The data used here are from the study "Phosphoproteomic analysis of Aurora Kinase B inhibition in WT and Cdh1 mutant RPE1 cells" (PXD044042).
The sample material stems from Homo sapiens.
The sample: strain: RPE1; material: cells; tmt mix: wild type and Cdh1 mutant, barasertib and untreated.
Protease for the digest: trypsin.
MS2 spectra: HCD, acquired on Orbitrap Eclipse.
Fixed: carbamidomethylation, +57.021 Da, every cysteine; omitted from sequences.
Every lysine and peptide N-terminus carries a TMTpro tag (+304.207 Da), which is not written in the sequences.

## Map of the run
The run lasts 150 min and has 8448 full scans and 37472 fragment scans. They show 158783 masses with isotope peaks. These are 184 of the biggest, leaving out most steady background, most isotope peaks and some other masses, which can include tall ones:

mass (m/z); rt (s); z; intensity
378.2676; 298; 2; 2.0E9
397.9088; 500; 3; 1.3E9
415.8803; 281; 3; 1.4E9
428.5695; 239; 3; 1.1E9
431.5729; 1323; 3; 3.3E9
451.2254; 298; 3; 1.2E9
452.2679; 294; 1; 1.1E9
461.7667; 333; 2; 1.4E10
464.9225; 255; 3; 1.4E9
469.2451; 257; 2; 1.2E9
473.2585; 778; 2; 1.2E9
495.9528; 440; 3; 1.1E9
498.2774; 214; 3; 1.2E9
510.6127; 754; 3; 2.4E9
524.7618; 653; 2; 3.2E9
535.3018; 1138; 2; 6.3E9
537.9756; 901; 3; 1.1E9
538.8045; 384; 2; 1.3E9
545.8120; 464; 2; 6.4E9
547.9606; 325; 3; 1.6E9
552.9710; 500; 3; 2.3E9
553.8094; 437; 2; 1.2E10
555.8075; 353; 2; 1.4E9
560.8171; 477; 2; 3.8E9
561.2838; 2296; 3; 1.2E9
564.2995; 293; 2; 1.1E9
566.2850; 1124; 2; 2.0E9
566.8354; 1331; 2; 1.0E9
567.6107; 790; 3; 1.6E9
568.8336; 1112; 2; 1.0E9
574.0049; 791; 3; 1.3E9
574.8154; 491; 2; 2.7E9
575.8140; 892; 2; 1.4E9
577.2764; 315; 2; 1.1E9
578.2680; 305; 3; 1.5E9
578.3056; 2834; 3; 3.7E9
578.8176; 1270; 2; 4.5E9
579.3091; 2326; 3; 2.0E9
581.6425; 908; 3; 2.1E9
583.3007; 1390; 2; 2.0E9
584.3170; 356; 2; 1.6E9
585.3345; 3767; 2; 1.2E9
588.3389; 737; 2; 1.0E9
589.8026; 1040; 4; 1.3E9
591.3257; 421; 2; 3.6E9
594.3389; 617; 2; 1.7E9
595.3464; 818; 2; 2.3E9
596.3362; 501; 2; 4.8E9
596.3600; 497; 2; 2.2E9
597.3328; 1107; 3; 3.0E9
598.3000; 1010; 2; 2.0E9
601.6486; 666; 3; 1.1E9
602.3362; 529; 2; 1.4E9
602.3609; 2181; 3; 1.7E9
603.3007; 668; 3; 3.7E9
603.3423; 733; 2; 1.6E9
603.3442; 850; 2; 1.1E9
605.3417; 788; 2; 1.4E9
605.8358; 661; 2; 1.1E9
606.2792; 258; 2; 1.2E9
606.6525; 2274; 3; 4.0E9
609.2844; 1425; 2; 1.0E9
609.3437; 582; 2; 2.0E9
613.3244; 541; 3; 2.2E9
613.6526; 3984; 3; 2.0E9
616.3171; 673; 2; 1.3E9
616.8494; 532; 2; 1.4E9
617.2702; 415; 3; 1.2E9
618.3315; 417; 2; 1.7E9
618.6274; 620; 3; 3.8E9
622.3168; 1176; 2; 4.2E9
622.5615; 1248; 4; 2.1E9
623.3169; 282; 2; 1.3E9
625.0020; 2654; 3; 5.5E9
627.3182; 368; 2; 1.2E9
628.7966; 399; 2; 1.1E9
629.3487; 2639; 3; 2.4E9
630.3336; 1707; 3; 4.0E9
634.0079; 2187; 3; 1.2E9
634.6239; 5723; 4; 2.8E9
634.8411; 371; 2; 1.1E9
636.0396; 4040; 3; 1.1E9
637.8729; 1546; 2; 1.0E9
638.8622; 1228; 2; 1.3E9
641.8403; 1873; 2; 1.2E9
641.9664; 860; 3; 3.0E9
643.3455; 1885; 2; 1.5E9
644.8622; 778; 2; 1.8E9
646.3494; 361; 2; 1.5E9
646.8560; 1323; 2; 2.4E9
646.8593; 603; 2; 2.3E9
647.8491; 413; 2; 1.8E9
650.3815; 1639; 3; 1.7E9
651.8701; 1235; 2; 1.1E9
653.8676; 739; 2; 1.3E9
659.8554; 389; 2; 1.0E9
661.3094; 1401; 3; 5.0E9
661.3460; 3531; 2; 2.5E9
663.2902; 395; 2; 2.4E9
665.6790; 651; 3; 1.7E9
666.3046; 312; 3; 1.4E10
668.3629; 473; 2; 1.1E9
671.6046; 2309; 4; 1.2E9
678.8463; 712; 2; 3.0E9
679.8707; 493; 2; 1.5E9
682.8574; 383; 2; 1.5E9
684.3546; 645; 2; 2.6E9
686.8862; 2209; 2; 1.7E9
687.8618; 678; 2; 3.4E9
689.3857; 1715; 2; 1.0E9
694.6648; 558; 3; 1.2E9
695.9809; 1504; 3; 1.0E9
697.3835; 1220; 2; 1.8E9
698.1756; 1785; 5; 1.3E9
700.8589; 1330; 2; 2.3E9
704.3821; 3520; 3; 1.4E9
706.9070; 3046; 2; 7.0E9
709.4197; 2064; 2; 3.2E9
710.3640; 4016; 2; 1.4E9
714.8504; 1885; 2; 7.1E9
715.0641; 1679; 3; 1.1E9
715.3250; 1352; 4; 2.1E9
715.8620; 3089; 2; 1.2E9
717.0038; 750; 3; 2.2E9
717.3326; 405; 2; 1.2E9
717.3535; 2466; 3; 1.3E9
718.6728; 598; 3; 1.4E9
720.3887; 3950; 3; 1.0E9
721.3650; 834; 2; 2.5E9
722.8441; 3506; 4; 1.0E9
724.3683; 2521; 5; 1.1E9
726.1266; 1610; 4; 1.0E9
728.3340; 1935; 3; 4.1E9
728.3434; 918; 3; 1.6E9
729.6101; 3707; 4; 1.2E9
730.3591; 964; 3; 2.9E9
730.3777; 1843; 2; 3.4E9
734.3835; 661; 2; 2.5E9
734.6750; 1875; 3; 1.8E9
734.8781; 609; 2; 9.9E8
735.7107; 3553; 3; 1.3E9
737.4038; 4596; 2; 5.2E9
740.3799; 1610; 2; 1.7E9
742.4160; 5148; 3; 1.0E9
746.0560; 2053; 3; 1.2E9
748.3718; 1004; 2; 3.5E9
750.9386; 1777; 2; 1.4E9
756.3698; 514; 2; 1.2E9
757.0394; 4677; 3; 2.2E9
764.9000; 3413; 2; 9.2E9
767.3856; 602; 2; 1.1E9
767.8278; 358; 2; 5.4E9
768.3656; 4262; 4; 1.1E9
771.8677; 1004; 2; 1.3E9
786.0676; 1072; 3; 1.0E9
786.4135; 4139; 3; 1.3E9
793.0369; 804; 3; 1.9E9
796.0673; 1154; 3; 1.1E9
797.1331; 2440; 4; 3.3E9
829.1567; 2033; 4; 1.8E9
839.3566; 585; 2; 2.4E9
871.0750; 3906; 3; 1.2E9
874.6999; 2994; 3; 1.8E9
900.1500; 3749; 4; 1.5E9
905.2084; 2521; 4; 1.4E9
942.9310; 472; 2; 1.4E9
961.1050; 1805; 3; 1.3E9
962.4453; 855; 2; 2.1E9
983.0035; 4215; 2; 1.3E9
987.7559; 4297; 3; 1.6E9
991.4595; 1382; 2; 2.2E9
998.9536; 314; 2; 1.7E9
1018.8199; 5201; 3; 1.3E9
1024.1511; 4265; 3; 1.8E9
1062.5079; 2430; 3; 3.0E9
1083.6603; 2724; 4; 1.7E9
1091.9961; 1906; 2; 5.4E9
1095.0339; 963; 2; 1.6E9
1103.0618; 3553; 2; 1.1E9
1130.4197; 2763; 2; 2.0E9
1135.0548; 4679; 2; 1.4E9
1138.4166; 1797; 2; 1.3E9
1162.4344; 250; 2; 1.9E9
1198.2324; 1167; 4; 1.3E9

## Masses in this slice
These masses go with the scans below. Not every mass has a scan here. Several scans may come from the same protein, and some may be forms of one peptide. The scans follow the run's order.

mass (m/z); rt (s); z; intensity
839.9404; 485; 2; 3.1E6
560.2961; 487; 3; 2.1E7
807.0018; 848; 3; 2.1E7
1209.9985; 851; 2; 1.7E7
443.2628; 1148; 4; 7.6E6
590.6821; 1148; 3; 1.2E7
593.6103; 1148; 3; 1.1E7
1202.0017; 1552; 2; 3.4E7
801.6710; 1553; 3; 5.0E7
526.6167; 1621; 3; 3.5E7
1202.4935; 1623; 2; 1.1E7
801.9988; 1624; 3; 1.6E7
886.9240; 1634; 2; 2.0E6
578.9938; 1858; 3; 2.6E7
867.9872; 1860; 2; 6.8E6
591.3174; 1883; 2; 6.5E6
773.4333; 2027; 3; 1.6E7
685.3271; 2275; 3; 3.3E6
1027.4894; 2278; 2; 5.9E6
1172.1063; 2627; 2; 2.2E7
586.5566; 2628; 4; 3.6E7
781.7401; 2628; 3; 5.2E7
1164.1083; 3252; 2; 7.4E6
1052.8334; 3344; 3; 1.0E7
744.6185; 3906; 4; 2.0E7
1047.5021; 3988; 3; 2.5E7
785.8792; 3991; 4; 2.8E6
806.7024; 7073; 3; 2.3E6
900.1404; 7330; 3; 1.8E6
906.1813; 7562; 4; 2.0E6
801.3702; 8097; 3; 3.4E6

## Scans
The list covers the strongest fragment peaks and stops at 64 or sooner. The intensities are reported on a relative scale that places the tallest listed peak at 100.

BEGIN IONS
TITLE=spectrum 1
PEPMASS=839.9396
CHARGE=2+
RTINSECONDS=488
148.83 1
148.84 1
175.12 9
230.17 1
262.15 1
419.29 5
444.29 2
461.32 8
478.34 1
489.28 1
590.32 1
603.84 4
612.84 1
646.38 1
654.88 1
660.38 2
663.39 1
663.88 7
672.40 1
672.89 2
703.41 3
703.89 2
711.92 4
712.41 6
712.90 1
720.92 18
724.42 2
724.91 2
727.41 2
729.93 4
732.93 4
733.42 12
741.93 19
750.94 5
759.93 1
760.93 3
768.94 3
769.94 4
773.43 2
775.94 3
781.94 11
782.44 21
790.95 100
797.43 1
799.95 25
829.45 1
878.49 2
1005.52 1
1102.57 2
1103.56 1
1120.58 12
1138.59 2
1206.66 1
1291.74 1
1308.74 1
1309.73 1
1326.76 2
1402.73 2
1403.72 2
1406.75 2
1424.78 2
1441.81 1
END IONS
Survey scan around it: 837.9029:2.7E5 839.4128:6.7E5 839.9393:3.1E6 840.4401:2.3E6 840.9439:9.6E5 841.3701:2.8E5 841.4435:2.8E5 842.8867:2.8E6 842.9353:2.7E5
Peptide: RPGHGS[Phospho]LTNISR, 99%
Protein: SLIT-ROBO Rho GTPase-activating protein 1 (SRGAP1, Q7Z6B7)
Marked peaks: y1 175.12, y2 262.15, b1 461.32, y4 489.28, y5 590.32, b9-H3PO4++ 603.84, b10-H3PO4++ 660.38, y6 703.41, b11-H3PO4++ 703.89, parent-H3PO4++ 790.95, y8-H3PO4 829.45, b6-H3PO4 878.49, y11-H3PO4 1120.58, b9-H3PO4 1206.66

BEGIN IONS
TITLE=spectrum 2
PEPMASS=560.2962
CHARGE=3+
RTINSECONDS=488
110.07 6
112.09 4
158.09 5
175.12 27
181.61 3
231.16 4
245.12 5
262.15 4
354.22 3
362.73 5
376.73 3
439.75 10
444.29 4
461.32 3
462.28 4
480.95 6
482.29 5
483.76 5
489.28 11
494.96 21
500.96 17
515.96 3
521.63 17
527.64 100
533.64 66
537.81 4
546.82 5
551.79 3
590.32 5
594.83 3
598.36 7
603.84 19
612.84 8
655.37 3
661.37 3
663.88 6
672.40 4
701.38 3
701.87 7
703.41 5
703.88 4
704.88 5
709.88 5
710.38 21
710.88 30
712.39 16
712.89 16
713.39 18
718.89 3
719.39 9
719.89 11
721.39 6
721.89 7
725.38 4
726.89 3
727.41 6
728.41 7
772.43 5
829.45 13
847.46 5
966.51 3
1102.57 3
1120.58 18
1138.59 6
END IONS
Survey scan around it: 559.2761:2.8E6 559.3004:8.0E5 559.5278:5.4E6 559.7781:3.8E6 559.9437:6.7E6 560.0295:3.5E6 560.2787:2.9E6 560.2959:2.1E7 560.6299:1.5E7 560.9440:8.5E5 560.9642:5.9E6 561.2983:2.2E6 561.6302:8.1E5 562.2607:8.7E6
Same neutral mass as scan 1, in a different charge state and at about the same time. Shared peaks include that scan's b1, y1, y2, y4, y5 and y6.
Peptide: RPGHGS[Phospho]LTNISR, 99%
Protein: SLIT-ROBO Rho GTPase-activating protein 1 (SRGAP1, Q7Z6B7)
Marked peaks: H immonium 110.07, R-NH3 immonium 112.09, y1-NH3 158.09, y1 175.12, b1++ 231.16, y2-NH3 245.12, y2 262.15, b4++ 376.73, b6-H3PO4++ 439.75, b1 461.32, y9-H3PO4++ 483.76, y4 489.28, parent-H3PO4+++ 527.64, b8-H3PO4++ 546.82, y5 590.32, b3-NH3 598.36, b9-H3PO4++ 603.84, y6 703.41, y7-H3PO4 772.43, y8-H3PO4 829.45, y9-H3PO4 966.51, y11-H3PO4 1120.58

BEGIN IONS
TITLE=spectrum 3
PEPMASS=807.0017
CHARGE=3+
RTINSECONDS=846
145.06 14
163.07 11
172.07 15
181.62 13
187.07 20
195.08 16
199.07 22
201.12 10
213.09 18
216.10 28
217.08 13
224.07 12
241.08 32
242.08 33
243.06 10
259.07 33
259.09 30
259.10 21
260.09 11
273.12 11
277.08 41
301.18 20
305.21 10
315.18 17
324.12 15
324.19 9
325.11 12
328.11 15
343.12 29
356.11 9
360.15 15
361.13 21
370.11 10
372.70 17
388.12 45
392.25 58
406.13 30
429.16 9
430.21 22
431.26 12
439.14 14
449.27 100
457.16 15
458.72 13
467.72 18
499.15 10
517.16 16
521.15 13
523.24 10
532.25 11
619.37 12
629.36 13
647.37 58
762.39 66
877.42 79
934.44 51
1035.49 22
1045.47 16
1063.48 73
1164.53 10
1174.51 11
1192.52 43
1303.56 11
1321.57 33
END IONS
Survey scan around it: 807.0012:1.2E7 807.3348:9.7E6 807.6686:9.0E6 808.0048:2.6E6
Peptide: SGPTDDGEEEM[Oxidation]EEDTVTNGS, 99%
Protein: U2 small nuclear ribonucleoprotein A' (SNRPA1, P09661)
Marked peaks: y2-H2O 145.06, y2 163.07, internal NG 172.07, internal GE 187.07, internal TD-H2O 199.07, internal TV 201.12, internal TN 216.10, internal TD 217.08, internal EE-H2O 241.08, internal EM[Oxidation]-H2O 259.07, internal EE 259.09, y3-H2O 259.10, y3-NH3 260.09, internal TNG 273.12, internal EM[Oxidation] 277.08, cleaved tag 305.21, y4-H2O 360.15, y4-NH3 361.13, internal EEM[Oxidation]-H2O 388.12, b1 392.25, internal EEM[Oxidation] 406.13, internal PTDD 429.16, b2-H2O 431.26, b2 449.27, internal M[Oxidation]EED 521.15, a4 619.37, b4-H2O 629.36, b4 647.37, b5 762.39, b6 877.42, b7 934.44, a8 1035.49, b8-H2O 1045.47, b8 1063.48, a9 1164.53, b9-H2O 1174.51, b9 1192.52, b10-H2O 1303.56, b10 1321.57

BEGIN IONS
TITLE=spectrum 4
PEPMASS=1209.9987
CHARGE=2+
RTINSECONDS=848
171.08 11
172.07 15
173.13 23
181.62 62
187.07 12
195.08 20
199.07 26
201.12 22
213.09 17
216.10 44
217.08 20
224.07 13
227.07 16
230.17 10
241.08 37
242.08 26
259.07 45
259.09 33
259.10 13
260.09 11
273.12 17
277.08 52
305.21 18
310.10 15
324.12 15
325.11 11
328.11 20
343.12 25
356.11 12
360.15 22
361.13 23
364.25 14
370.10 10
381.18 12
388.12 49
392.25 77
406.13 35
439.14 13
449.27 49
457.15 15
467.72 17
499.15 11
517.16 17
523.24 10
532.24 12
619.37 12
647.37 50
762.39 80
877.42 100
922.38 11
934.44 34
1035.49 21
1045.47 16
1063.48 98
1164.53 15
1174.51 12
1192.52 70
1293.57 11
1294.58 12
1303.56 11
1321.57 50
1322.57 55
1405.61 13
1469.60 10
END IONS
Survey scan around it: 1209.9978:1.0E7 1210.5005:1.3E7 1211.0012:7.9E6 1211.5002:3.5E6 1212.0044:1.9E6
Same neutral mass as scan 3, at another charge and at about the same time. Recurring here: that scan's b2, b4, b5, b6, b7, b8, b9 and b10.
Peptide: SGPTDDGEEEM[Oxidation]EEDTVTNGS, 90%
Protein: U2 small nuclear ribonucleoprotein A' (SNRPA1, P09661)
Marked peaks: internal NG 172.07, internal TV-CO 173.13, internal GE 187.07, internal TD-H2O 199.07, internal TV 201.12, internal TN 216.10, internal TD 217.08, internal EE-H2O 241.08, internal EM[Oxidation]-H2O 259.07, internal EE 259.09, y3-H2O 259.10, y3-NH3 260.09, internal TNG 273.12, internal EM[Oxidation] 277.08, cleaved tag 305.21, y4-H2O 360.15, y4-NH3 361.13, a1 364.25, internal EEM[Oxidation]-H2O 388.12, b1 392.25, internal EEM[Oxidation] 406.13, b2 449.27, a4 619.37, b4 647.37, b5 762.39, b6 877.42, b7 934.44, a8 1035.49, b8-H2O 1045.47, b8 1063.48, a9 1164.53, b9-H2O 1174.51, b9 1192.52, a10 1293.57, a10 13C 1294.58, b10-H2O 1303.56, b10 1321.57, b10 13C 1322.57

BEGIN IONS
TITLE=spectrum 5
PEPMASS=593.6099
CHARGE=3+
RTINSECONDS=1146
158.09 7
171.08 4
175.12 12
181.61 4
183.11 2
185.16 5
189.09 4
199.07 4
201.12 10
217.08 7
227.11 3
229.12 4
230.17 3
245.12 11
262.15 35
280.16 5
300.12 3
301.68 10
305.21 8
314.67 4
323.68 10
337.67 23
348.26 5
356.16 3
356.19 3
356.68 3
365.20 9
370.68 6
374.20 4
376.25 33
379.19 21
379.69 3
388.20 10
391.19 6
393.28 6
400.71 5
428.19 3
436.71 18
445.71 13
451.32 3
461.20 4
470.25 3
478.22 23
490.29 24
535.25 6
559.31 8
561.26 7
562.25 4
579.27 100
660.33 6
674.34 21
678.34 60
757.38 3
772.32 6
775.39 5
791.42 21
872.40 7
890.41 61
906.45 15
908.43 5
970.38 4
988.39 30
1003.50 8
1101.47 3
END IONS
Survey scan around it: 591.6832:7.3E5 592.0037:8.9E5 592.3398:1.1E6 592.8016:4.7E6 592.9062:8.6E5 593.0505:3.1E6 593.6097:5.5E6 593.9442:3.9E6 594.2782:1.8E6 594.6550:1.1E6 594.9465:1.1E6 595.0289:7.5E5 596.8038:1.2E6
Peptide: ANS[Phospho]DTDLVTSESR, 99%
Protein: E3 ubiquitin-protein ligase HECW2 (HECW2, Q9P2P5)
Marked peaks: y1-NH3 158.09, internal TS-H2O 171.08, y1 175.12, internal VT-H2O 183.11, internal TS 189.09, internal DT-H2O 199.07, internal VT 201.12, internal DT 217.08, internal DL 229.12, y2-NH3 245.12, y2 262.15, cleaved tag 305.21, a1 348.26, b1 376.25, y3 391.19, y4-NH3 461.20, y4 478.22, b2 490.29, b3-H3PO4 559.31, y5-H2O 561.26, y5-NH3 562.25, y5 579.27, y6-H2O 660.33, b4-H3PO4 674.34, y6 678.34, b4 772.32, b5-H3PO4 775.39, y7 791.42, b6-H3PO4 890.41, y8 906.45, b6-H2O 970.38, b6 988.39, b7-H3PO4 1003.50, b7 1101.47

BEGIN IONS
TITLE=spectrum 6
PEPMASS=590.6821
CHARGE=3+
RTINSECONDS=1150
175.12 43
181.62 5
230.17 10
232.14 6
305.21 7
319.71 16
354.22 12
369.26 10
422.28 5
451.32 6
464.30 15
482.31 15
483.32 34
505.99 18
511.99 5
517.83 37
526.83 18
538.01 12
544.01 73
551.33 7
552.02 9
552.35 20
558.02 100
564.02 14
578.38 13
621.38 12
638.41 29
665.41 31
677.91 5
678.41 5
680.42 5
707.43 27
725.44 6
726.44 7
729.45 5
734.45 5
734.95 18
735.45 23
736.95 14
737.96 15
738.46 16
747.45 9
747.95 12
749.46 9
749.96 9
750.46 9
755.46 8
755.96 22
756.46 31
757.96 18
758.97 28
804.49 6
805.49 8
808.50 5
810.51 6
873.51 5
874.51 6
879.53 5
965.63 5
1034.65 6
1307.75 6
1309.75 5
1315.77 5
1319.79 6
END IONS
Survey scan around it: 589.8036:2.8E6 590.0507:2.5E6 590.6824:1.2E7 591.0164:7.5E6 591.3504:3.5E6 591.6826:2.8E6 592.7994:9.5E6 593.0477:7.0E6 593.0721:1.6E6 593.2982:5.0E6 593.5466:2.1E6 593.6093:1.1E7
Peptide: KIDS[Phospho]PPIRR, 99%
Protein: SLIT-ROBO Rho GTPase-activating protein 1 (SRGAP1, Q7Z6B7)
Marked peaks: y1 175.12, cleaved tag 305.21, y5++ 319.71, y6-H3PO4++ 354.22, b1++ 369.26, internal PPIR 464.30, b3++ 483.32, b4-H3PO4++ 517.83, parent-H3PO4+++ 558.02, y5-NH3 621.38, y5 638.41, y6-H3PO4 707.43, b3 965.63, b4-H3PO4 1034.65

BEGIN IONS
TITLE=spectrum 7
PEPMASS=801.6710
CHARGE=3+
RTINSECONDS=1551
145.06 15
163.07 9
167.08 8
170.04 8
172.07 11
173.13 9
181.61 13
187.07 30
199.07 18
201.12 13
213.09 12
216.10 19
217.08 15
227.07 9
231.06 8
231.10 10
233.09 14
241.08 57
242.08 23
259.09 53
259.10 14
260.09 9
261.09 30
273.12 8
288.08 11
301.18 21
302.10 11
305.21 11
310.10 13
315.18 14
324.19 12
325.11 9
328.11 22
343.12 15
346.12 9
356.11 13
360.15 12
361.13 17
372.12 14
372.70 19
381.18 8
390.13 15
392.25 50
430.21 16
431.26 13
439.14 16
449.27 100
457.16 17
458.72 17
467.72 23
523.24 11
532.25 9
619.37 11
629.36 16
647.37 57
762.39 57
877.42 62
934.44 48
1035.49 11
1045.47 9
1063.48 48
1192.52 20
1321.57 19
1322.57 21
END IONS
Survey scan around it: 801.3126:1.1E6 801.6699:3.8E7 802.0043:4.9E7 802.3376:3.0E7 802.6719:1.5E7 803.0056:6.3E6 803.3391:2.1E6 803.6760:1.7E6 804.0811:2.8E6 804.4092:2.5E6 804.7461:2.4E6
Compared with scan 4, this peptide measures about 15.99 Da lighter. Recurring here: that scan's b2, b4, b5, b6, b7, b8, b9 and b10.
Peptide: SGPTDDGEEEMEEDTVTNGS, 99%
Protein: U2 small nuclear ribonucleoprotein A' (SNRPA1, P09661)
Marked peaks: y2-H2O 145.06, y2 163.07, internal NG 172.07, internal TV-CO 173.13, internal GE 187.07, internal TD-H2O 199.07, internal TV 201.12, internal TN 216.10, internal TD 217.08, internal DD 231.06, internal EE-CO 231.10, internal EM-CO 233.09, internal EE-H2O 241.08, internal EE 259.09, y3-H2O 259.10, y3-NH3 260.09, internal EM 261.09, internal TNG 273.12, internal DDG 288.08, internal DGE 302.10, cleaved tag 305.21, internal EDT-H2O 328.11, internal EDT 346.12, y4-H2O 360.15, y4-NH3 361.13, internal EEM-H2O 372.12, internal EEM 390.13, b1 392.25, b2-H2O 431.26, b2 449.27, a4 619.37, b4-H2O 629.36, b4 647.37, b5 762.39, b6 877.42, b7 934.44, a8 1035.49, b8-H2O 1045.47, b8 1063.48, b9 1192.52, b10 1321.57, b10 13C 1322.57

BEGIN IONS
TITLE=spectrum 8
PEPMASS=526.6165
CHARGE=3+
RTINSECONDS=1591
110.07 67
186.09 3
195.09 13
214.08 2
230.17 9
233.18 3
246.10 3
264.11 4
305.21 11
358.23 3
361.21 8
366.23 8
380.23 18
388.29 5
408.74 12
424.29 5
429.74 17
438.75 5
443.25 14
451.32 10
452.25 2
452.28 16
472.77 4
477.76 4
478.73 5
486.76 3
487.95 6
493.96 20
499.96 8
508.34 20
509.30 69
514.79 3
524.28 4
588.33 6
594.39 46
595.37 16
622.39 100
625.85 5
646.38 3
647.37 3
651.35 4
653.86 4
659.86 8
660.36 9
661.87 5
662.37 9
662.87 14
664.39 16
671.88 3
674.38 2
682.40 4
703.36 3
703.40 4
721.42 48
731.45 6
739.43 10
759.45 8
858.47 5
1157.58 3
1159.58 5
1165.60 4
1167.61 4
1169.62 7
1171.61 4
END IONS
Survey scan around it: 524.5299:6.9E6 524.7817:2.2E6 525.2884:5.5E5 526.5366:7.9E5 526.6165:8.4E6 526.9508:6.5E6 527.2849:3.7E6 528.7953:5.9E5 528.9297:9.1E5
Peptide: FGLHGS[Phospho]SGK, 99%
Protein: a variant or close relative of Exocyst complex component 1 (EXOC1, Q9NV70)
Marked peaks: H immonium 110.07, internal HG 195.09, cleaved tag 305.21, y5-H3PO4++ 361.21, b4++ 380.23, b5++ 408.74, a1 424.29, y6-H3PO4++ 429.74, b6-H3PO4++ 443.25, y1 451.32, b1 452.28, y6++ 478.73, b7-H3PO4++ 486.76, parent-H3PO4+++ 493.96, y2 508.34, b2 509.30, y8-H3PO4++ 514.79, a3 594.39, y3 595.37, b3 622.39, y4-H3PO4 664.39, y5-H3PO4 721.42, a4 731.45, b4 759.45, y6-H3PO4 858.47

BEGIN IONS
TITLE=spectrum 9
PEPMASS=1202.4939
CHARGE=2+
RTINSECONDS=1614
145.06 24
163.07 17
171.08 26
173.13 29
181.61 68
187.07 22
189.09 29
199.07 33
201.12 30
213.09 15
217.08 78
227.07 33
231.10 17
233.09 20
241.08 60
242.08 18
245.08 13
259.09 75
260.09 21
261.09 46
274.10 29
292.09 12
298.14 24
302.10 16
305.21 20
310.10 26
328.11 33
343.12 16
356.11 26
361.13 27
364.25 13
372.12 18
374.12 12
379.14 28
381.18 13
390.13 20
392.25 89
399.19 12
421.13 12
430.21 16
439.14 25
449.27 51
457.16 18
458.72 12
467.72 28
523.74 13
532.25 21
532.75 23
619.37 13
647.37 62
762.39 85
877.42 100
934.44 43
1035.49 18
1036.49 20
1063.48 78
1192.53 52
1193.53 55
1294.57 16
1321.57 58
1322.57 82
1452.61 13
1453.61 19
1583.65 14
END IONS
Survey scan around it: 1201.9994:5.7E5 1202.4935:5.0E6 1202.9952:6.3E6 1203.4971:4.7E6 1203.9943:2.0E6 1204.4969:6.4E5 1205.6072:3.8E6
Relative to scan 7, this peptide measures about 0.98 Da heavier. Shared peaks include scan 7's b4, b5, b6, b7, b8, b9, b10 and y2.
Peptide: SGPTDDGEEEMEEDTVTN[Deamidated]GS, 95%
Protein: U2 small nuclear ribonucleoprotein A' (SNRPA1, P09661)
Marked peaks: y2-H2O 145.06, y2 163.07, y3-H2O 260.09, internal TN[Deamidated]G 274.10, internal DGE 302.10, cleaved tag 305.21, internal EED-H2O 356.11, y4-H2O 361.13, a1 364.25, internal EEM-H2O 372.12, internal EED 374.12, y4 379.14, internal EEM 390.13, b1 392.25, b2 449.27, a4 619.37, b4 647.37, b5 762.39, b6 877.42, b7 934.44, a8 1035.49, a8 13C 1036.49, b8 1063.48, b9 1192.53, b9 13C 1193.53, b10 1321.57, b10 13C 1322.57, b11 1452.61, b11 13C 1453.61

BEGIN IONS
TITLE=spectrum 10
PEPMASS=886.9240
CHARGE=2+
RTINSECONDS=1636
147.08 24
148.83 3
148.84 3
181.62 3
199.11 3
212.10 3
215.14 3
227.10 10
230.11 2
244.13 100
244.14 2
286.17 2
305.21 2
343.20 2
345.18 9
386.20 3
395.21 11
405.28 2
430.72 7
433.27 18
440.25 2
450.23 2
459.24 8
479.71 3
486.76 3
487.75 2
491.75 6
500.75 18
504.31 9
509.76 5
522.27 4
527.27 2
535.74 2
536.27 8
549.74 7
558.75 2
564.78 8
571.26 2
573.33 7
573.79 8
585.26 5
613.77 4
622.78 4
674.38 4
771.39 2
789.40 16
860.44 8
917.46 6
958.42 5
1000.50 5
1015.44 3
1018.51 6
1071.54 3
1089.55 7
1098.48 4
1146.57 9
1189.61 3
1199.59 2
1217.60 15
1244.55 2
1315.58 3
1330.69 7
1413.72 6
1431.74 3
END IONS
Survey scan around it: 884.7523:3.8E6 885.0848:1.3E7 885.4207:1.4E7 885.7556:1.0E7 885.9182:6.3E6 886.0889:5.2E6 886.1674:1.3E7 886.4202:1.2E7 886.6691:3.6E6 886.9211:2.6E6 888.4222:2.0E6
Peptide: QAS[Phospho]TDAGTAGALTPQ, 85%; QAST[Phospho]DAGTAGALTPQ, 10%
Positional isomers that this scan does not fully resolve.
Protein: Transcriptional coactivator YAP1 (YAP1, P46937)
Marked peaks for the leading candidate: y1 147.08, internal TP 199.11, internal AGT-H2O 212.10, internal LT 215.14, y2-NH3 227.10, internal AGT 230.11, y2 244.13, internal ALT 286.17, cleaved tag 305.21, internal GALT 343.20, y3 345.18, a1 405.28, b1 433.27, y4-H2O 440.25, b2 504.31, b3-H3PO4 573.33, b4-H3PO4 674.38, b5-H3PO4 789.40, b6-H3PO4 860.44, b7-H3PO4 917.46, b6 958.42, b7 1015.44, b8-H3PO4 1018.51, b9-H3PO4 1089.55, b8-H2O 1098.48, b10-H3PO4 1146.57, b11-H3PO4 1217.60, b10 1244.55, b11 1315.58, b12-H3PO4 1330.69, b13-H3PO4 1431.74

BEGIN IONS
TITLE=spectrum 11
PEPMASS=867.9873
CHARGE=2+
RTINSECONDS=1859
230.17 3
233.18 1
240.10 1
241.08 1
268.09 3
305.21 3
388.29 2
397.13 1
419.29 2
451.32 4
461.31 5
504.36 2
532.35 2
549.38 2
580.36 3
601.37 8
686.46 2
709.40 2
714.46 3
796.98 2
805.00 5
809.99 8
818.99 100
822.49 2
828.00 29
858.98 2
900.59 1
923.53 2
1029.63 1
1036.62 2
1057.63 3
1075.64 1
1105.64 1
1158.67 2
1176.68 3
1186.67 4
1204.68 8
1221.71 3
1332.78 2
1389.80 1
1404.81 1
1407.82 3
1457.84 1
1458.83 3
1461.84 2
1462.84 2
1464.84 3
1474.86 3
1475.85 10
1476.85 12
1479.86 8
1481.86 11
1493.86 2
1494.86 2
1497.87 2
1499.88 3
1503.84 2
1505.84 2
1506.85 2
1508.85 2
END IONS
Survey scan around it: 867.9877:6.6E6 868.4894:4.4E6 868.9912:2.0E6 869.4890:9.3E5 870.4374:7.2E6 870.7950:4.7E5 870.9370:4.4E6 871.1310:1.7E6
Peptide: RAS[Phospho]LTLEEK, 99%
Protein: SCY1-like protein 2 (SCYL2, Q6P3W7)
Marked peaks: cleaved tag 305.21, y1 451.32, b1 461.31, a2 504.36, b2 532.35, y2 580.36, b3-H3PO4 601.37, y3 709.40, b4-H3PO4 714.46, parent-H3PO4++ 818.99, y4 822.49, parent-H2O++ 858.98, y5 923.53, y6 1036.62, b7-H3PO4 1057.63, y7-H3PO4 1105.64, y8-H3PO4 1176.68, b8-H3PO4 1186.67

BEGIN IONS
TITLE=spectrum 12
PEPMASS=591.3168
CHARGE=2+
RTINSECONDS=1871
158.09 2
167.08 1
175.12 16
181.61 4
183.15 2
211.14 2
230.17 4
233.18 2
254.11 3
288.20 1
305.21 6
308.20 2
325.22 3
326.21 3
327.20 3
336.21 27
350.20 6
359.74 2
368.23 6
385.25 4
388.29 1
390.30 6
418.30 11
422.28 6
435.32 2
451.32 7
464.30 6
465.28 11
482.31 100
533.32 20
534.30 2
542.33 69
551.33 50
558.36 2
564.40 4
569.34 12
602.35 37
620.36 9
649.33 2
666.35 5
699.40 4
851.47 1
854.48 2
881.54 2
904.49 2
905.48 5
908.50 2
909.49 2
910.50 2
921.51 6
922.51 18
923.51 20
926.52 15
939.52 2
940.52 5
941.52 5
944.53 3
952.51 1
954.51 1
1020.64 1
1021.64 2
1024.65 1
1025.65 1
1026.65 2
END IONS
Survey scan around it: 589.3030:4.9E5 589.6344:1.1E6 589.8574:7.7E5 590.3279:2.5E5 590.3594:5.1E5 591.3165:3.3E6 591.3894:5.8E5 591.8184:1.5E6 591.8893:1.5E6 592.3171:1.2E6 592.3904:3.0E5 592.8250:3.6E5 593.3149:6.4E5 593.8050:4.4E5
Peptide: IDS[Phospho]PPIR, 99%
Protein: SLIT-ROBO Rho GTPase-activating protein 1 (SRGAP1, Q7Z6B7)
Marked peaks: y1-NH3 158.09, y1 175.12, internal PI-CO 183.15, internal PI 211.14, y2 288.20, cleaved tag 305.21, internal PPI 308.20, y3-NH3 368.23, y3 385.25, a1 390.30, b1 418.30, y4-H2O 464.30, y4-NH3 465.28, y4 482.31, b2 533.32, parent-H3PO4++ 542.33, y5-H3PO4 551.33, b3-H3PO4 602.35, y6-H3PO4 666.35, b4-H3PO4 699.40

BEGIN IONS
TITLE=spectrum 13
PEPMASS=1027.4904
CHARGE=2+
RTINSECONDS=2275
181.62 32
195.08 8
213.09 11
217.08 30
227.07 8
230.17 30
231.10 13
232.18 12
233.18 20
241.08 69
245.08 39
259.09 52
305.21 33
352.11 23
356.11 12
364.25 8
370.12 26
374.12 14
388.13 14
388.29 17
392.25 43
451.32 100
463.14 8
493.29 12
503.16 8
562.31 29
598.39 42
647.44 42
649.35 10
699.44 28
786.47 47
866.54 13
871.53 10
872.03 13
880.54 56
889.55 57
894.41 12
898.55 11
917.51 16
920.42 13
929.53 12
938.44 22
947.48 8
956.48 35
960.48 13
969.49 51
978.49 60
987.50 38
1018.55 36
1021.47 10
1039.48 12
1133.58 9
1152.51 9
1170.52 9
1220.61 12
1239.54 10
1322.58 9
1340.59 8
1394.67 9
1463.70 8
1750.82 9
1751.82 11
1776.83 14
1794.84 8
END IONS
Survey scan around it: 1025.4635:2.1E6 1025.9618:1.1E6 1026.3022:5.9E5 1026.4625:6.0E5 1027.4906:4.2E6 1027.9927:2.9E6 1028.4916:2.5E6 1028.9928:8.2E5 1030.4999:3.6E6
Peptide: STS[Phospho]SSSDTMSTFK, 90%
Protein: SLIT-ROBO Rho GTPase-activating protein 1 (SRGAP1, Q7Z6B7)
Marked peaks: cleaved tag 305.21, a1 364.25, b1 392.25, y1 451.32, b2 493.29, b3-H3PO4 562.31, y2 598.39, b4-H3PO4 649.35, y3 699.44, y4 786.47, y5 917.51, b7-H3PO4 938.44, parent-H3PO4++ 978.49, y6 1018.55, b8-H3PO4 1039.48, y7 1133.58, b9-H3PO4 1170.52, y8 1220.61, y10 1394.67, y11-H3PO4 1463.70

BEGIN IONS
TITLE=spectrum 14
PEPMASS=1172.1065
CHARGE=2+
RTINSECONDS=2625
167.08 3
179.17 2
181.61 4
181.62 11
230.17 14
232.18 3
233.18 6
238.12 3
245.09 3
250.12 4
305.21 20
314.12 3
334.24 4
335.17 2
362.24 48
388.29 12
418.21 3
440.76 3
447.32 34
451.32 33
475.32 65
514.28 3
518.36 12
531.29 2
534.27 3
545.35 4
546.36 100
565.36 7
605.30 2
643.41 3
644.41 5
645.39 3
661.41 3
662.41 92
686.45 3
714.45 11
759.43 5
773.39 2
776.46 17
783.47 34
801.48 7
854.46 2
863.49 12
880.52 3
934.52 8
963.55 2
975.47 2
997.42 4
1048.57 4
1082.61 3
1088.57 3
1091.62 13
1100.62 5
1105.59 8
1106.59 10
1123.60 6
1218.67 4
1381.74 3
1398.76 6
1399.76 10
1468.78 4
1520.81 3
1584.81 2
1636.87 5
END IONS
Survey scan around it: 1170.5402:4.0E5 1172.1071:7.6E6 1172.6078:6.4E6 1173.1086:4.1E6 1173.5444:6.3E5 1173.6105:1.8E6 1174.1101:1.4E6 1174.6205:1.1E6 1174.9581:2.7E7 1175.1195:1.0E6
Peptide: GIAPAS[Phospho]PM[Oxidation]LGNASNPNK, 99%
Protein: MAP/microtubule affinity-regulating kinase 3 (MARK3, P27448)
Marked peaks: internal PM[Oxidation] 245.09, cleaved tag 305.21, a1 334.24, b1 362.24, a2 447.32, y1 451.32, b2 475.32, a3 518.36, b3 546.36, y2 565.36, b4 643.41, y3-H2O 644.41, y3-NH3 645.39, y3 662.41, a5 686.45, b5 714.45, y4-NH3 759.43, y4 776.46, b6-H3PO4 783.47, y5 863.49, b7-H3PO4 880.52, y6 934.52, y7 1048.57, y8-NH3 1088.57, y8 1105.59, y8 13C 1106.59, y9 1218.67, y11-CH4SO 1398.76, y11-CH4SO 13C 1399.76

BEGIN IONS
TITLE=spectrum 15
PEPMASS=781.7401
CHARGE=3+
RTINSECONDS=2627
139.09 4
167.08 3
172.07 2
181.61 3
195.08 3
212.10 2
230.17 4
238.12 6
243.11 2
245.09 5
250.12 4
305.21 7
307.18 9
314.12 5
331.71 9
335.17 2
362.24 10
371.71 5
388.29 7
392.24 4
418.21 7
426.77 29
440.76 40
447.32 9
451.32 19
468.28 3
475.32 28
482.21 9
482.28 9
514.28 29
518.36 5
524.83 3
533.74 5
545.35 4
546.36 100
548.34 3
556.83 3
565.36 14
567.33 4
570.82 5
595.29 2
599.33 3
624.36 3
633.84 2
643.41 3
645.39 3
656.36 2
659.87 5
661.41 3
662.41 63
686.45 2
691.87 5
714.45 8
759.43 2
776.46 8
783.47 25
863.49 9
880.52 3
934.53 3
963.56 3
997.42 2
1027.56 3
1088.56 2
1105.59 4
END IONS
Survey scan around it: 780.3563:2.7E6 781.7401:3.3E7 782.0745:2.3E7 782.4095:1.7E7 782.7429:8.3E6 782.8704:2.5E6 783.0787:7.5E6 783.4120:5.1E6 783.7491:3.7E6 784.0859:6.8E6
The same neutral mass as scan 14, in a different charge state and at about the same time. The peaks in common include scan 14's b5, y1, y2, y3, y4, y5, y6 and y8.
Peptide: GIAPAS[Phospho]PM[Oxidation]LGNASNPNK, 99%
Protein: MAP/microtubule affinity-regulating kinase 3 (MARK3, P27448)
Marked peaks: internal GN 172.07, internal NP 212.10, internal GNA 243.11, internal PM[Oxidation] 245.09, cleaved tag 305.21, y3++ 331.71, b1 362.24, a2 447.32, y1 451.32, b2 475.32, a3 518.36, b3 546.36, y2-NH3 548.34, y2 565.36, b4 643.41, y3-NH3 645.39, y3 662.41, a5 686.45, b5 714.45, y4-NH3 759.43, y4 776.46, b6-H3PO4 783.47, y5 863.49, b7-H3PO4 880.52, y6 934.53, b8-H3PO4 1027.56, y8-NH3 1088.56, y8 1105.59

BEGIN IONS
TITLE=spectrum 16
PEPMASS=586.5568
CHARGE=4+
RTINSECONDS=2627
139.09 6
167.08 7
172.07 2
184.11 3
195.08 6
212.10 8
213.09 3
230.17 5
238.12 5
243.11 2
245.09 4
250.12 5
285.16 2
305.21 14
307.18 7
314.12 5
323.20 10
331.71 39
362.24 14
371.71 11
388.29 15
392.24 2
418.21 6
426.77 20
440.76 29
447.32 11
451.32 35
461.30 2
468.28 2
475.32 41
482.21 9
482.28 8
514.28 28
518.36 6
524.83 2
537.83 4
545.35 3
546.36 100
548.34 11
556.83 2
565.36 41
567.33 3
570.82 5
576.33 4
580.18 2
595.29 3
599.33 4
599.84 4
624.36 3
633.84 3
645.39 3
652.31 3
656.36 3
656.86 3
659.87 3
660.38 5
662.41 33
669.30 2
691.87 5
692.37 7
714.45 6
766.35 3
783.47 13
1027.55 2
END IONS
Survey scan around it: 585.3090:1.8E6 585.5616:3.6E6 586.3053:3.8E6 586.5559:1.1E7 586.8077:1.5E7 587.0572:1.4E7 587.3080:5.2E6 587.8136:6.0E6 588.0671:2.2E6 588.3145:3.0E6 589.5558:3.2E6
Same neutral mass as scan 14, at another charge and at about the same time. Recurring here: scan 14's b1, b2, b3, b5, y1, y2 and y3.
Peptide: GIAPAS[Phospho]PM[Oxidation]LGNASNPNK, 99%
Protein: MAP/microtubule affinity-regulating kinase 3 (MARK3, P27448)
Marked peaks: internal GN 172.07, internal NP-CO 184.11, internal NP 212.10, internal GNA 243.11, internal PM[Oxidation] 245.09, internal LGN 285.16, cleaved tag 305.21, y3-NH3++ 323.20, y3++ 331.71, b1 362.24, a2 447.32, y1 451.32, b2 475.32, a3 518.36, b3 546.36, y2-NH3 548.34, y2 565.36, internal PAS[Phospho]PM[Oxidation] 580.18, y3-NH3 645.39, y3 662.41, b5 714.45, b6-H3PO4 783.47, b8-H3PO4 1027.55

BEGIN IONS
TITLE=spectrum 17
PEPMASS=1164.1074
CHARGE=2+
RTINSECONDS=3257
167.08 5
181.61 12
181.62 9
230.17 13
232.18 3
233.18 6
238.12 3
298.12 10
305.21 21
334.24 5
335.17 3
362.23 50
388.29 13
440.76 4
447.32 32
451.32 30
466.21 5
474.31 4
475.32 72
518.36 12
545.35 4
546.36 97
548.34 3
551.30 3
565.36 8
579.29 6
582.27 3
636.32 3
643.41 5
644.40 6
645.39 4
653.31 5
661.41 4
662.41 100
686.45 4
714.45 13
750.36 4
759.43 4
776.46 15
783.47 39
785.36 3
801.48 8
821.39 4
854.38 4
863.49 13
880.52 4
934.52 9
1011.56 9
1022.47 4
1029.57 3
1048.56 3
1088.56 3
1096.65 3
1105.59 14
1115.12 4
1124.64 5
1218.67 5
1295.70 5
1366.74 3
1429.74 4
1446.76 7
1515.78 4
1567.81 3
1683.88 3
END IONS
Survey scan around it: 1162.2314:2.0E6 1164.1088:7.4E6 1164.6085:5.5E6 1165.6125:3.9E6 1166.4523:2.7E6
Relative to scan 16, the neutral mass is about 16.00 Da lighter. Recurring here: scan 16's b1, b2, b3, b5, y1, y2 and y3.
Peptide: GIAPAS[Phospho]PMLGNASNPNK, 99%
Protein: MAP/microtubule affinity-regulating kinase 3 (MARK3, P27448)
Marked peaks: cleaved tag 305.21, a1 334.24, b1 362.23, a2 447.32, y1 451.32, b2 475.32, a3 518.36, b3 546.36, y2-NH3 548.34, y2 565.36, b4 643.41, y3-H2O 644.40, y3-NH3 645.39, y3 662.41, a5 686.45, b5 714.45, y4-NH3 759.43, y4 776.46, b6-H3PO4 783.47, y5 863.49, b7-H3PO4 880.52, y6 934.52, b8-H3PO4 1011.56, y7 1048.56, y8-NH3 1088.56, y8 1105.59, parent-H3PO4++ 1115.12, b9-H3PO4 1124.64, y9 1218.67, b11-H3PO4 1295.70, b12-H3PO4 1366.74, y11-NH3 1429.74, y11 1446.76, y12-H3PO4 1515.78, b14-H3PO4 1567.81, y14-H3PO4 1683.88

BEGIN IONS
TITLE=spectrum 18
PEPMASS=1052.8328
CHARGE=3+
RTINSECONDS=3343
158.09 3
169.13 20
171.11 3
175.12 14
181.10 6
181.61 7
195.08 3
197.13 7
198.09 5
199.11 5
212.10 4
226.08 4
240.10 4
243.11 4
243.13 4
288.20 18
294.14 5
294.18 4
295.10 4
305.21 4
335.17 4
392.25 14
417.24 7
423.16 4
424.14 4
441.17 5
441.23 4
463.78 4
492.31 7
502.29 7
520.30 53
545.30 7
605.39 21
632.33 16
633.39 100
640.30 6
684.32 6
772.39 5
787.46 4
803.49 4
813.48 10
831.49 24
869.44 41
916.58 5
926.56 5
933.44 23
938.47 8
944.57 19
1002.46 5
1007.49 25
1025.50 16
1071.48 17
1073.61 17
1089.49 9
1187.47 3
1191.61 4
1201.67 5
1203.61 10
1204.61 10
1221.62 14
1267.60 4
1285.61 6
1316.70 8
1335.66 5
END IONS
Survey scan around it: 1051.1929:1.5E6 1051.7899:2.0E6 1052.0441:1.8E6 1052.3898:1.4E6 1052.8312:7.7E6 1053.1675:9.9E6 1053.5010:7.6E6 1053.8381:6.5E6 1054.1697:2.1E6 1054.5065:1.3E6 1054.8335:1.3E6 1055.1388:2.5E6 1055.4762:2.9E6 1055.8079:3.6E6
Peptide: SQLPTLEQDGGTQNPVSS[Phospho]PGM[Oxidation]SQELR, 95%
Protein: Transcriptional coactivator YAP1 (YAP1, P46937)
Marked peaks: y1-NH3 158.09, internal PV-CO 169.13, internal PT-CO 171.11, y1 175.12, internal PT-H2O 181.10, internal PV 197.13, internal PT 199.11, internal NP 212.10, internal QN 243.11, internal LE 243.13, y2 288.20, cleaved tag 305.21, b1 392.25, y3 417.24, internal PTLE 441.23, a2 492.31, b2-H2O 502.29, b2 520.30, y4 545.30, a3 605.39, y5 632.33, b3 633.39, internal PTLEQD 684.32, y7-CH4SO 772.39, a5 803.49, b5-H2O 813.48, b5 831.49, y8-CH4SO 869.44, a6 916.58, b6-H2O 926.56, y8 933.44, b6 944.57, y9-H3PO4 1002.46, b7 1073.61, y10-H3PO4 1089.49, y10 1187.47, b8 1201.67, y12-H3PO4 1285.61, b9 1316.70

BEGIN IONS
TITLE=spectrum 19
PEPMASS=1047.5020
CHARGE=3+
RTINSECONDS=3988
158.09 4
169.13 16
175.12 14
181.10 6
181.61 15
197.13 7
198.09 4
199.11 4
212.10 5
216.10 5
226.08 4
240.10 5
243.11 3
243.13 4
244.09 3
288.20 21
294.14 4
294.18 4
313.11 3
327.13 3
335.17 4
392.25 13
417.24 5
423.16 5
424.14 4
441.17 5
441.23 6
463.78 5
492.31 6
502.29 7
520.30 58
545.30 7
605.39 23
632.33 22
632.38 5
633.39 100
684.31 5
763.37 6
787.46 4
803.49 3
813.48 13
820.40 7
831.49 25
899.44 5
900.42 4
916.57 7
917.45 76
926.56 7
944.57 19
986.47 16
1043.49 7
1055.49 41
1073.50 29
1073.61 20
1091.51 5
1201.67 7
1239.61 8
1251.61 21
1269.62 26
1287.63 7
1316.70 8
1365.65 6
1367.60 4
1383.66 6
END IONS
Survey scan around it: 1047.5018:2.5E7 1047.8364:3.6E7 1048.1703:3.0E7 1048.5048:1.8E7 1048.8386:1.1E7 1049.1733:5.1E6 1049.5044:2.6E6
Compared with scan 18, the neutral mass is about 15.99 Da lighter. Shared peaks include scan 18's b7, b8, b9, y1, y2, y3, y4 and y5. Shifted by that mass: scan 18's y8 to 917.45.
Peptide: SQLPTLEQDGGTQNPVSS[Phospho]PGMSQELR, 98%
Protein: Transcriptional coactivator YAP1 (YAP1, P46937)
Marked peaks: y1-NH3 158.09, internal PV-CO 169.13, y1 175.12, internal PT-H2O 181.10, internal PV 197.13, internal SQ-H2O 198.09, internal PT 199.11, internal NP 212.10, internal SQ 216.10, internal QN 243.11, internal LE 243.13, internal QD 244.09, y2 288.20, b1 392.25, y3 417.24, internal PTLE 441.23, a2 492.31, b2-H2O 502.29, b2 520.30, y4 545.30, a3 605.39, y5 632.33, b3 633.39, internal PTLEQD 684.31, y6 763.37, a5 803.49, b5-H2O 813.48, y7 820.40, b5 831.49, y8-H2O 899.44, y8-NH3 900.42, a6 916.57, y8 917.45, b6-H2O 926.56, b6 944.57, y9-H3PO4 986.47, y10-H3PO4 1073.50, b7 1073.61, b8 1201.67, y12-H3PO4 1269.62, b9 1316.70, y12 1367.60, y13-H3PO4 1383.66

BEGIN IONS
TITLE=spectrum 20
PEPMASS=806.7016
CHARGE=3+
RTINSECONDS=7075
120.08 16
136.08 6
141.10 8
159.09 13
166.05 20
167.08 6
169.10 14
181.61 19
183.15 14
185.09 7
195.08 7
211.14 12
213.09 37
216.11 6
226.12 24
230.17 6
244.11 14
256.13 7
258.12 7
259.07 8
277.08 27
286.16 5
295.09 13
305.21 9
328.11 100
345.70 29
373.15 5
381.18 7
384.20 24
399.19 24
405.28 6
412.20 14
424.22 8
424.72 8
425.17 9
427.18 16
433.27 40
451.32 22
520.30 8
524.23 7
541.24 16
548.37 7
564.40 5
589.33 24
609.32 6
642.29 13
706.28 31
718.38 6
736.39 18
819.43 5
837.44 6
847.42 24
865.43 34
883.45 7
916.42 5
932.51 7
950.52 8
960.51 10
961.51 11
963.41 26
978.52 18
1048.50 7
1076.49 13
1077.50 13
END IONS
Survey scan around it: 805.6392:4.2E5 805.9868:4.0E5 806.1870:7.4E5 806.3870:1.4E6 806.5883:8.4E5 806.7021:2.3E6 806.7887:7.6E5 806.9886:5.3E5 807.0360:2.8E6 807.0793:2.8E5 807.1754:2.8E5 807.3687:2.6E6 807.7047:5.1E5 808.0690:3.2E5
Peptide: QSS[Phospho]FEIPDDVPLPAGWEM[Oxidation], 98%
Protein: Transcriptional coactivator YAP1 (YAP1, P46937)
Marked peaks: F immonium 120.08, W immonium 159.09, y1 166.05, internal PAG 226.12, y2-H2O 277.08, y2 295.09, cleaved tag 305.21, internal PDD 328.11, internal GWE 373.15, a1 405.28, internal PAGW 412.20, internal PDDV 427.18, b1 433.27, b2 520.30, internal PDDVP 524.23, internal PAGWE 541.24, b3-H3PO4 589.33, y6-CH4SO 642.29, y6 706.28, b4-H3PO4 736.39, b5-H3PO4 865.43, y8 916.42, b5 963.41, b6-H3PO4 978.52, a6 1048.50, b6 1076.49, b6 13C 1077.50

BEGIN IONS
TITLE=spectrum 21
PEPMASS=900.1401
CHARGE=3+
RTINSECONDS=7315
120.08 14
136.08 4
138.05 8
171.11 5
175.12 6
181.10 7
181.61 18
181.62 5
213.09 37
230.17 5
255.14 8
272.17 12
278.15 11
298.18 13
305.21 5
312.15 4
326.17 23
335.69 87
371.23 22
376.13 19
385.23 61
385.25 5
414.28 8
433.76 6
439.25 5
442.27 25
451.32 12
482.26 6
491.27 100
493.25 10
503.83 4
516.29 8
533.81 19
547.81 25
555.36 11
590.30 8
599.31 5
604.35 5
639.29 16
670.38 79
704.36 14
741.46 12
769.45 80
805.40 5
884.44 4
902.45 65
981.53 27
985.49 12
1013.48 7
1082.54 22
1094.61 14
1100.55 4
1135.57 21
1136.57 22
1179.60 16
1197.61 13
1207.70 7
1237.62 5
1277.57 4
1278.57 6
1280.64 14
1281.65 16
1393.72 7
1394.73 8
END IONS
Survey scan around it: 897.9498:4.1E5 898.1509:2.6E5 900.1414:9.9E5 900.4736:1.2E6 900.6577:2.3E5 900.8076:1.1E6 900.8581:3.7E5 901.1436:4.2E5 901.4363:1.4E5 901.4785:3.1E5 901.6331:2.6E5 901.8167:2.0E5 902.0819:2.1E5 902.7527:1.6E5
Peptide: HLDVPDIIITPPT[Phospho]PTGMMLPR, 90%; HLDVPDIIIT[Phospho]PPTPTGMMLPR, 10%
Positional isomers that this scan does not fully resolve.
Protein: Uncharacterized protein C16orf74 (C16orf74, Q96GX8)
Marked peaks for the leading candidate: y1 175.12, internal PD 213.09, y2-NH3 255.14, y2 272.17, cleaved tag 305.21, internal DVP 312.15, internal PDI 326.17, b3++ 335.69, internal PPT[Phospho] 376.13, b4++ 385.23, y3 385.25, a1 414.28, b5++ 433.76, internal PDII 439.25, b1 442.27, b6-H2O++ 482.26, b6++ 491.27, y9-H3PO4++ 493.25, y4 516.29, b7++ 547.81, b2 555.36, y11-H3PO4++ 590.30, b8++ 604.35, y11++ 639.29, b3 670.38, y6 704.36, a4 741.46, b4 769.45, y7 805.40, y8-H2O 884.44, y8 902.45, b6 981.53, y9-H3PO4 985.49, y10-H3PO4 1082.54, b7 1094.61, y11-H3PO4 1179.60, b8 1207.70, y11 1277.57, y11 13C 1278.57, y12-H3PO4 1280.64, y12-H3PO4 13C 1281.65, y13-H3PO4 1393.72, y13-H3PO4 13C 1394.73

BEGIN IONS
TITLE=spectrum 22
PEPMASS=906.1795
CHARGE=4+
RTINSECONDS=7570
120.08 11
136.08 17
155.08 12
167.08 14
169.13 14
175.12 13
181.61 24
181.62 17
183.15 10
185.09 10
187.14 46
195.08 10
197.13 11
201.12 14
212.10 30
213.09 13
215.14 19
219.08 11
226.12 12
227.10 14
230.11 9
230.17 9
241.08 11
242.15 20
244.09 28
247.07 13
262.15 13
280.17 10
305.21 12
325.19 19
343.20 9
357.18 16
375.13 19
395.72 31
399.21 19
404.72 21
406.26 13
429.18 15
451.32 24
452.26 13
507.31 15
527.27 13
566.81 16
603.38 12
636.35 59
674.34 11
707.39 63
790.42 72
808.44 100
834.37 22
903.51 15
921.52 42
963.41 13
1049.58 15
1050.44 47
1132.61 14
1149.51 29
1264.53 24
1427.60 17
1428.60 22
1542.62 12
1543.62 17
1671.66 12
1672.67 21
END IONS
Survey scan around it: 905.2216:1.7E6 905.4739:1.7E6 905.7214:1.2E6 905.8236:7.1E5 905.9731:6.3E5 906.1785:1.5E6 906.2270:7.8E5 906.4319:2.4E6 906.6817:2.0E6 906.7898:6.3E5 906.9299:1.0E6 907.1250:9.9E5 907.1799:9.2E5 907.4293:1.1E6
Peptide: TTEATLQTIQDMVTIEDYDVSECFQHSR, 99%
Protein: SLIT-ROBO Rho GTPase-activating protein 1 (SRGAP1, Q7Z6B7)
Marked peaks: F immonium 120.08, Y immonium 136.08, y1 175.12, internal TL-CO 187.14, internal TL-H2O 197.13, internal VT 201.12, internal QT-H2O 212.10, internal TL 215.14, internal DM-CO 219.08, internal QT 230.11, internal LQ 242.15, internal QD 244.09, internal DM 247.07, y2 262.15, cleaved tag 305.21, internal TLQ-H2O 325.19, internal TLQ 343.20, internal IQD 357.18, internal QDM 375.13, y3 399.21, b1 406.26, b2 507.31, y4 527.27, b3 636.35, y5 674.34, b4 707.39, b5-H2O 790.42, b5 808.44, y6 834.37, b6-H2O 903.51, b6 921.52, y7 963.41, b7 1049.58, y8 1050.44, b8-H2O 1132.61, y9 1149.51, y10 1264.53, y11 1427.60, y11 13C 1428.60, y12 1542.62, y12 13C 1543.62, y13 1671.66, y13 13C 1672.67

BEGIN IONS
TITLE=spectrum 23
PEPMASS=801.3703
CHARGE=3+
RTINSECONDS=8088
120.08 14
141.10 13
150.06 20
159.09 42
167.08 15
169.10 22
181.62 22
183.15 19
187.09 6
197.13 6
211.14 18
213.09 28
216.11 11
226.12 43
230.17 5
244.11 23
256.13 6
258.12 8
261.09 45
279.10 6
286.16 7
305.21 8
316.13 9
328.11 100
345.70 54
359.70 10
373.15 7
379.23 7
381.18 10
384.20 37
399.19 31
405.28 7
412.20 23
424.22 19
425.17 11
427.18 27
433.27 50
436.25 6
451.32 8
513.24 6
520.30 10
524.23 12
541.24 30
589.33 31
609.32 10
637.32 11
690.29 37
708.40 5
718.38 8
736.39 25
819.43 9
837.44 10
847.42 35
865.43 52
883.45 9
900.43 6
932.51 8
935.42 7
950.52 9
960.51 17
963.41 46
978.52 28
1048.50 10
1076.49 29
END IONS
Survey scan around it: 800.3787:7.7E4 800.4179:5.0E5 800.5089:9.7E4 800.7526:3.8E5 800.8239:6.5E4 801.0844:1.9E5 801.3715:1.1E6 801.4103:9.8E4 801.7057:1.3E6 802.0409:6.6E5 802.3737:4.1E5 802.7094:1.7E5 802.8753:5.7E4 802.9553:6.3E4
Against scan 20, this peptide measures about 15.99 Da lighter. Recurring here: that scan's b1, b2, b5 and b6. Shifted by that mass: scan 20's y1 to 150.06, y2 to 279.10, y6 to 690.29, y8 to 900.43.
Peptide: QSS[Phospho]FEIPDDVPLPAGWEM, 98%
Protein: Transcriptional coactivator YAP1 (YAP1, P46937)
Marked peaks: F immonium 120.08, y1 150.06, W immonium 159.09, internal PAG 226.12, y2-H2O 261.09, y2 279.10, cleaved tag 305.21, internal PDD 328.11, internal GWE 373.15, internal PLPA 379.23, a1 405.28, internal PAGW 412.20, internal PDDV 427.18, b1 433.27, internal PLPAG 436.25, b2 520.30, internal PDDVP 524.23, internal PAGWE 541.24, b3-H3PO4 589.33, internal PDDVPL 637.32, y6 690.29, b4-H3PO4 736.39, b5-H3PO4 865.43, y8 900.43, a5 935.42, b5 963.41, b6-H3PO4 978.52, a6 1048.50, b6 1076.49

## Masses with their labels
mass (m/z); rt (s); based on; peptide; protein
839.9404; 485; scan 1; RPGHGS[Phospho]LTNISR; SRGAP1
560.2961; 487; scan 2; RPGHGS[Phospho]LTNISR; SRGAP1
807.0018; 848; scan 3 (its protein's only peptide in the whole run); SGPTDDGEEEM[Oxidation]EEDTVTNGS; SNRPA1 (rests on one peptide)
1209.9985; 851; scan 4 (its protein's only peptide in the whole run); SGPTDDGEEEM[Oxidation]EEDTVTNGS; SNRPA1 (rests on one peptide)
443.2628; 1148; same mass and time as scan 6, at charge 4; KIDS[Phospho]PPIRR; SRGAP1
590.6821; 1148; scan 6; KIDS[Phospho]PPIRR; SRGAP1
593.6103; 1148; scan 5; ANS[Phospho]DTDLVTSESR; HECW2
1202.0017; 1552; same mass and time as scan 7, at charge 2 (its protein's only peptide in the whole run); SGPTDDGEEEMEEDTVTNGS; SNRPA1 (rests on one peptide)
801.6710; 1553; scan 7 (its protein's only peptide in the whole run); SGPTDDGEEEMEEDTVTNGS; SNRPA1 (rests on one peptide)
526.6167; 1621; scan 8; FGLHGS[Phospho]SGK; a variant or close relative of EXOC1
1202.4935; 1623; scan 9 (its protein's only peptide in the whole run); SGPTDDGEEEMEEDTVTN[Deamidated]GS; SNRPA1 (rests on one peptide)
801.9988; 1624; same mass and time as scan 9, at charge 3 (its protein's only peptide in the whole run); SGPTDDGEEEMEEDTVTN[Deamidated]GS; SNRPA1 (rests on one peptide)
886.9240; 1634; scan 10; QAS[Phospho]TDAGTAGALTPQ (site uncertain); YAP1
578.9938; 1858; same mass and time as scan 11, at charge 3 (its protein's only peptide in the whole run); RAS[Phospho]LTLEEK; SCYL2 (rests on one peptide)
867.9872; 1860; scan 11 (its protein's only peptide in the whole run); RAS[Phospho]LTLEEK; SCYL2 (rests on one peptide)
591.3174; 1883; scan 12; IDS[Phospho]PPIR; SRGAP1
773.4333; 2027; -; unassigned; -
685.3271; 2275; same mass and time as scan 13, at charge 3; STS[Phospho]SSSDTMSTFK; SRGAP1
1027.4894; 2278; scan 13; STS[Phospho]SSSDTMSTFK; SRGAP1
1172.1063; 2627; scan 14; GIAPAS[Phospho]PM[Oxidation]LGNASNPNK; MARK3
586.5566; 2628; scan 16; GIAPAS[Phospho]PM[Oxidation]LGNASNPNK; MARK3
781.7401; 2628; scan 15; GIAPAS[Phospho]PM[Oxidation]LGNASNPNK; MARK3
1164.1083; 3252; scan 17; GIAPAS[Phospho]PMLGNASNPNK; MARK3
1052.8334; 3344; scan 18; SQLPTLEQDGGTQNPVSS[Phospho]PGM[Oxidation]SQELR; YAP1
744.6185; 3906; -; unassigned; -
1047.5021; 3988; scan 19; SQLPTLEQDGGTQNPVSS[Phospho]PGMSQELR; YAP1
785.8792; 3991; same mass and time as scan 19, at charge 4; SQLPTLEQDGGTQNPVSS[Phospho]PGMSQELR; YAP1
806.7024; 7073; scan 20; QSS[Phospho]FEIPDDVPLPAGWEM[Oxidation]; YAP1
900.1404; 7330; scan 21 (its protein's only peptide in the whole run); HLDVPDIIITPPT[Phospho]PTGMMLPR (site uncertain); C16orf74 (rests on one peptide)
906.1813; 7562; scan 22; TTEATLQTIQDMVTIEDYDVSECFQHSR; SRGAP1
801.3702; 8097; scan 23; QSS[Phospho]FEIPDDVPLPAGWEM; YAP1

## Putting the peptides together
- Scans 1, 2, 6, 12, 13 and 22: 5 peptides of SLIT-ROBO Rho GTPase-activating protein 1 (SRGAP1, Q7Z6B7). These scans cover residues 379-406, 912-923, 929-937 and 1027-1039 of its 1085 residues.
- Scans 10, 18, 19, 20 and 23: 3 peptides of Transcriptional coactivator YAP1 (YAP1, P46937). These scans cover residues 107-121, 162-179 and 350-375 of its 504 residues.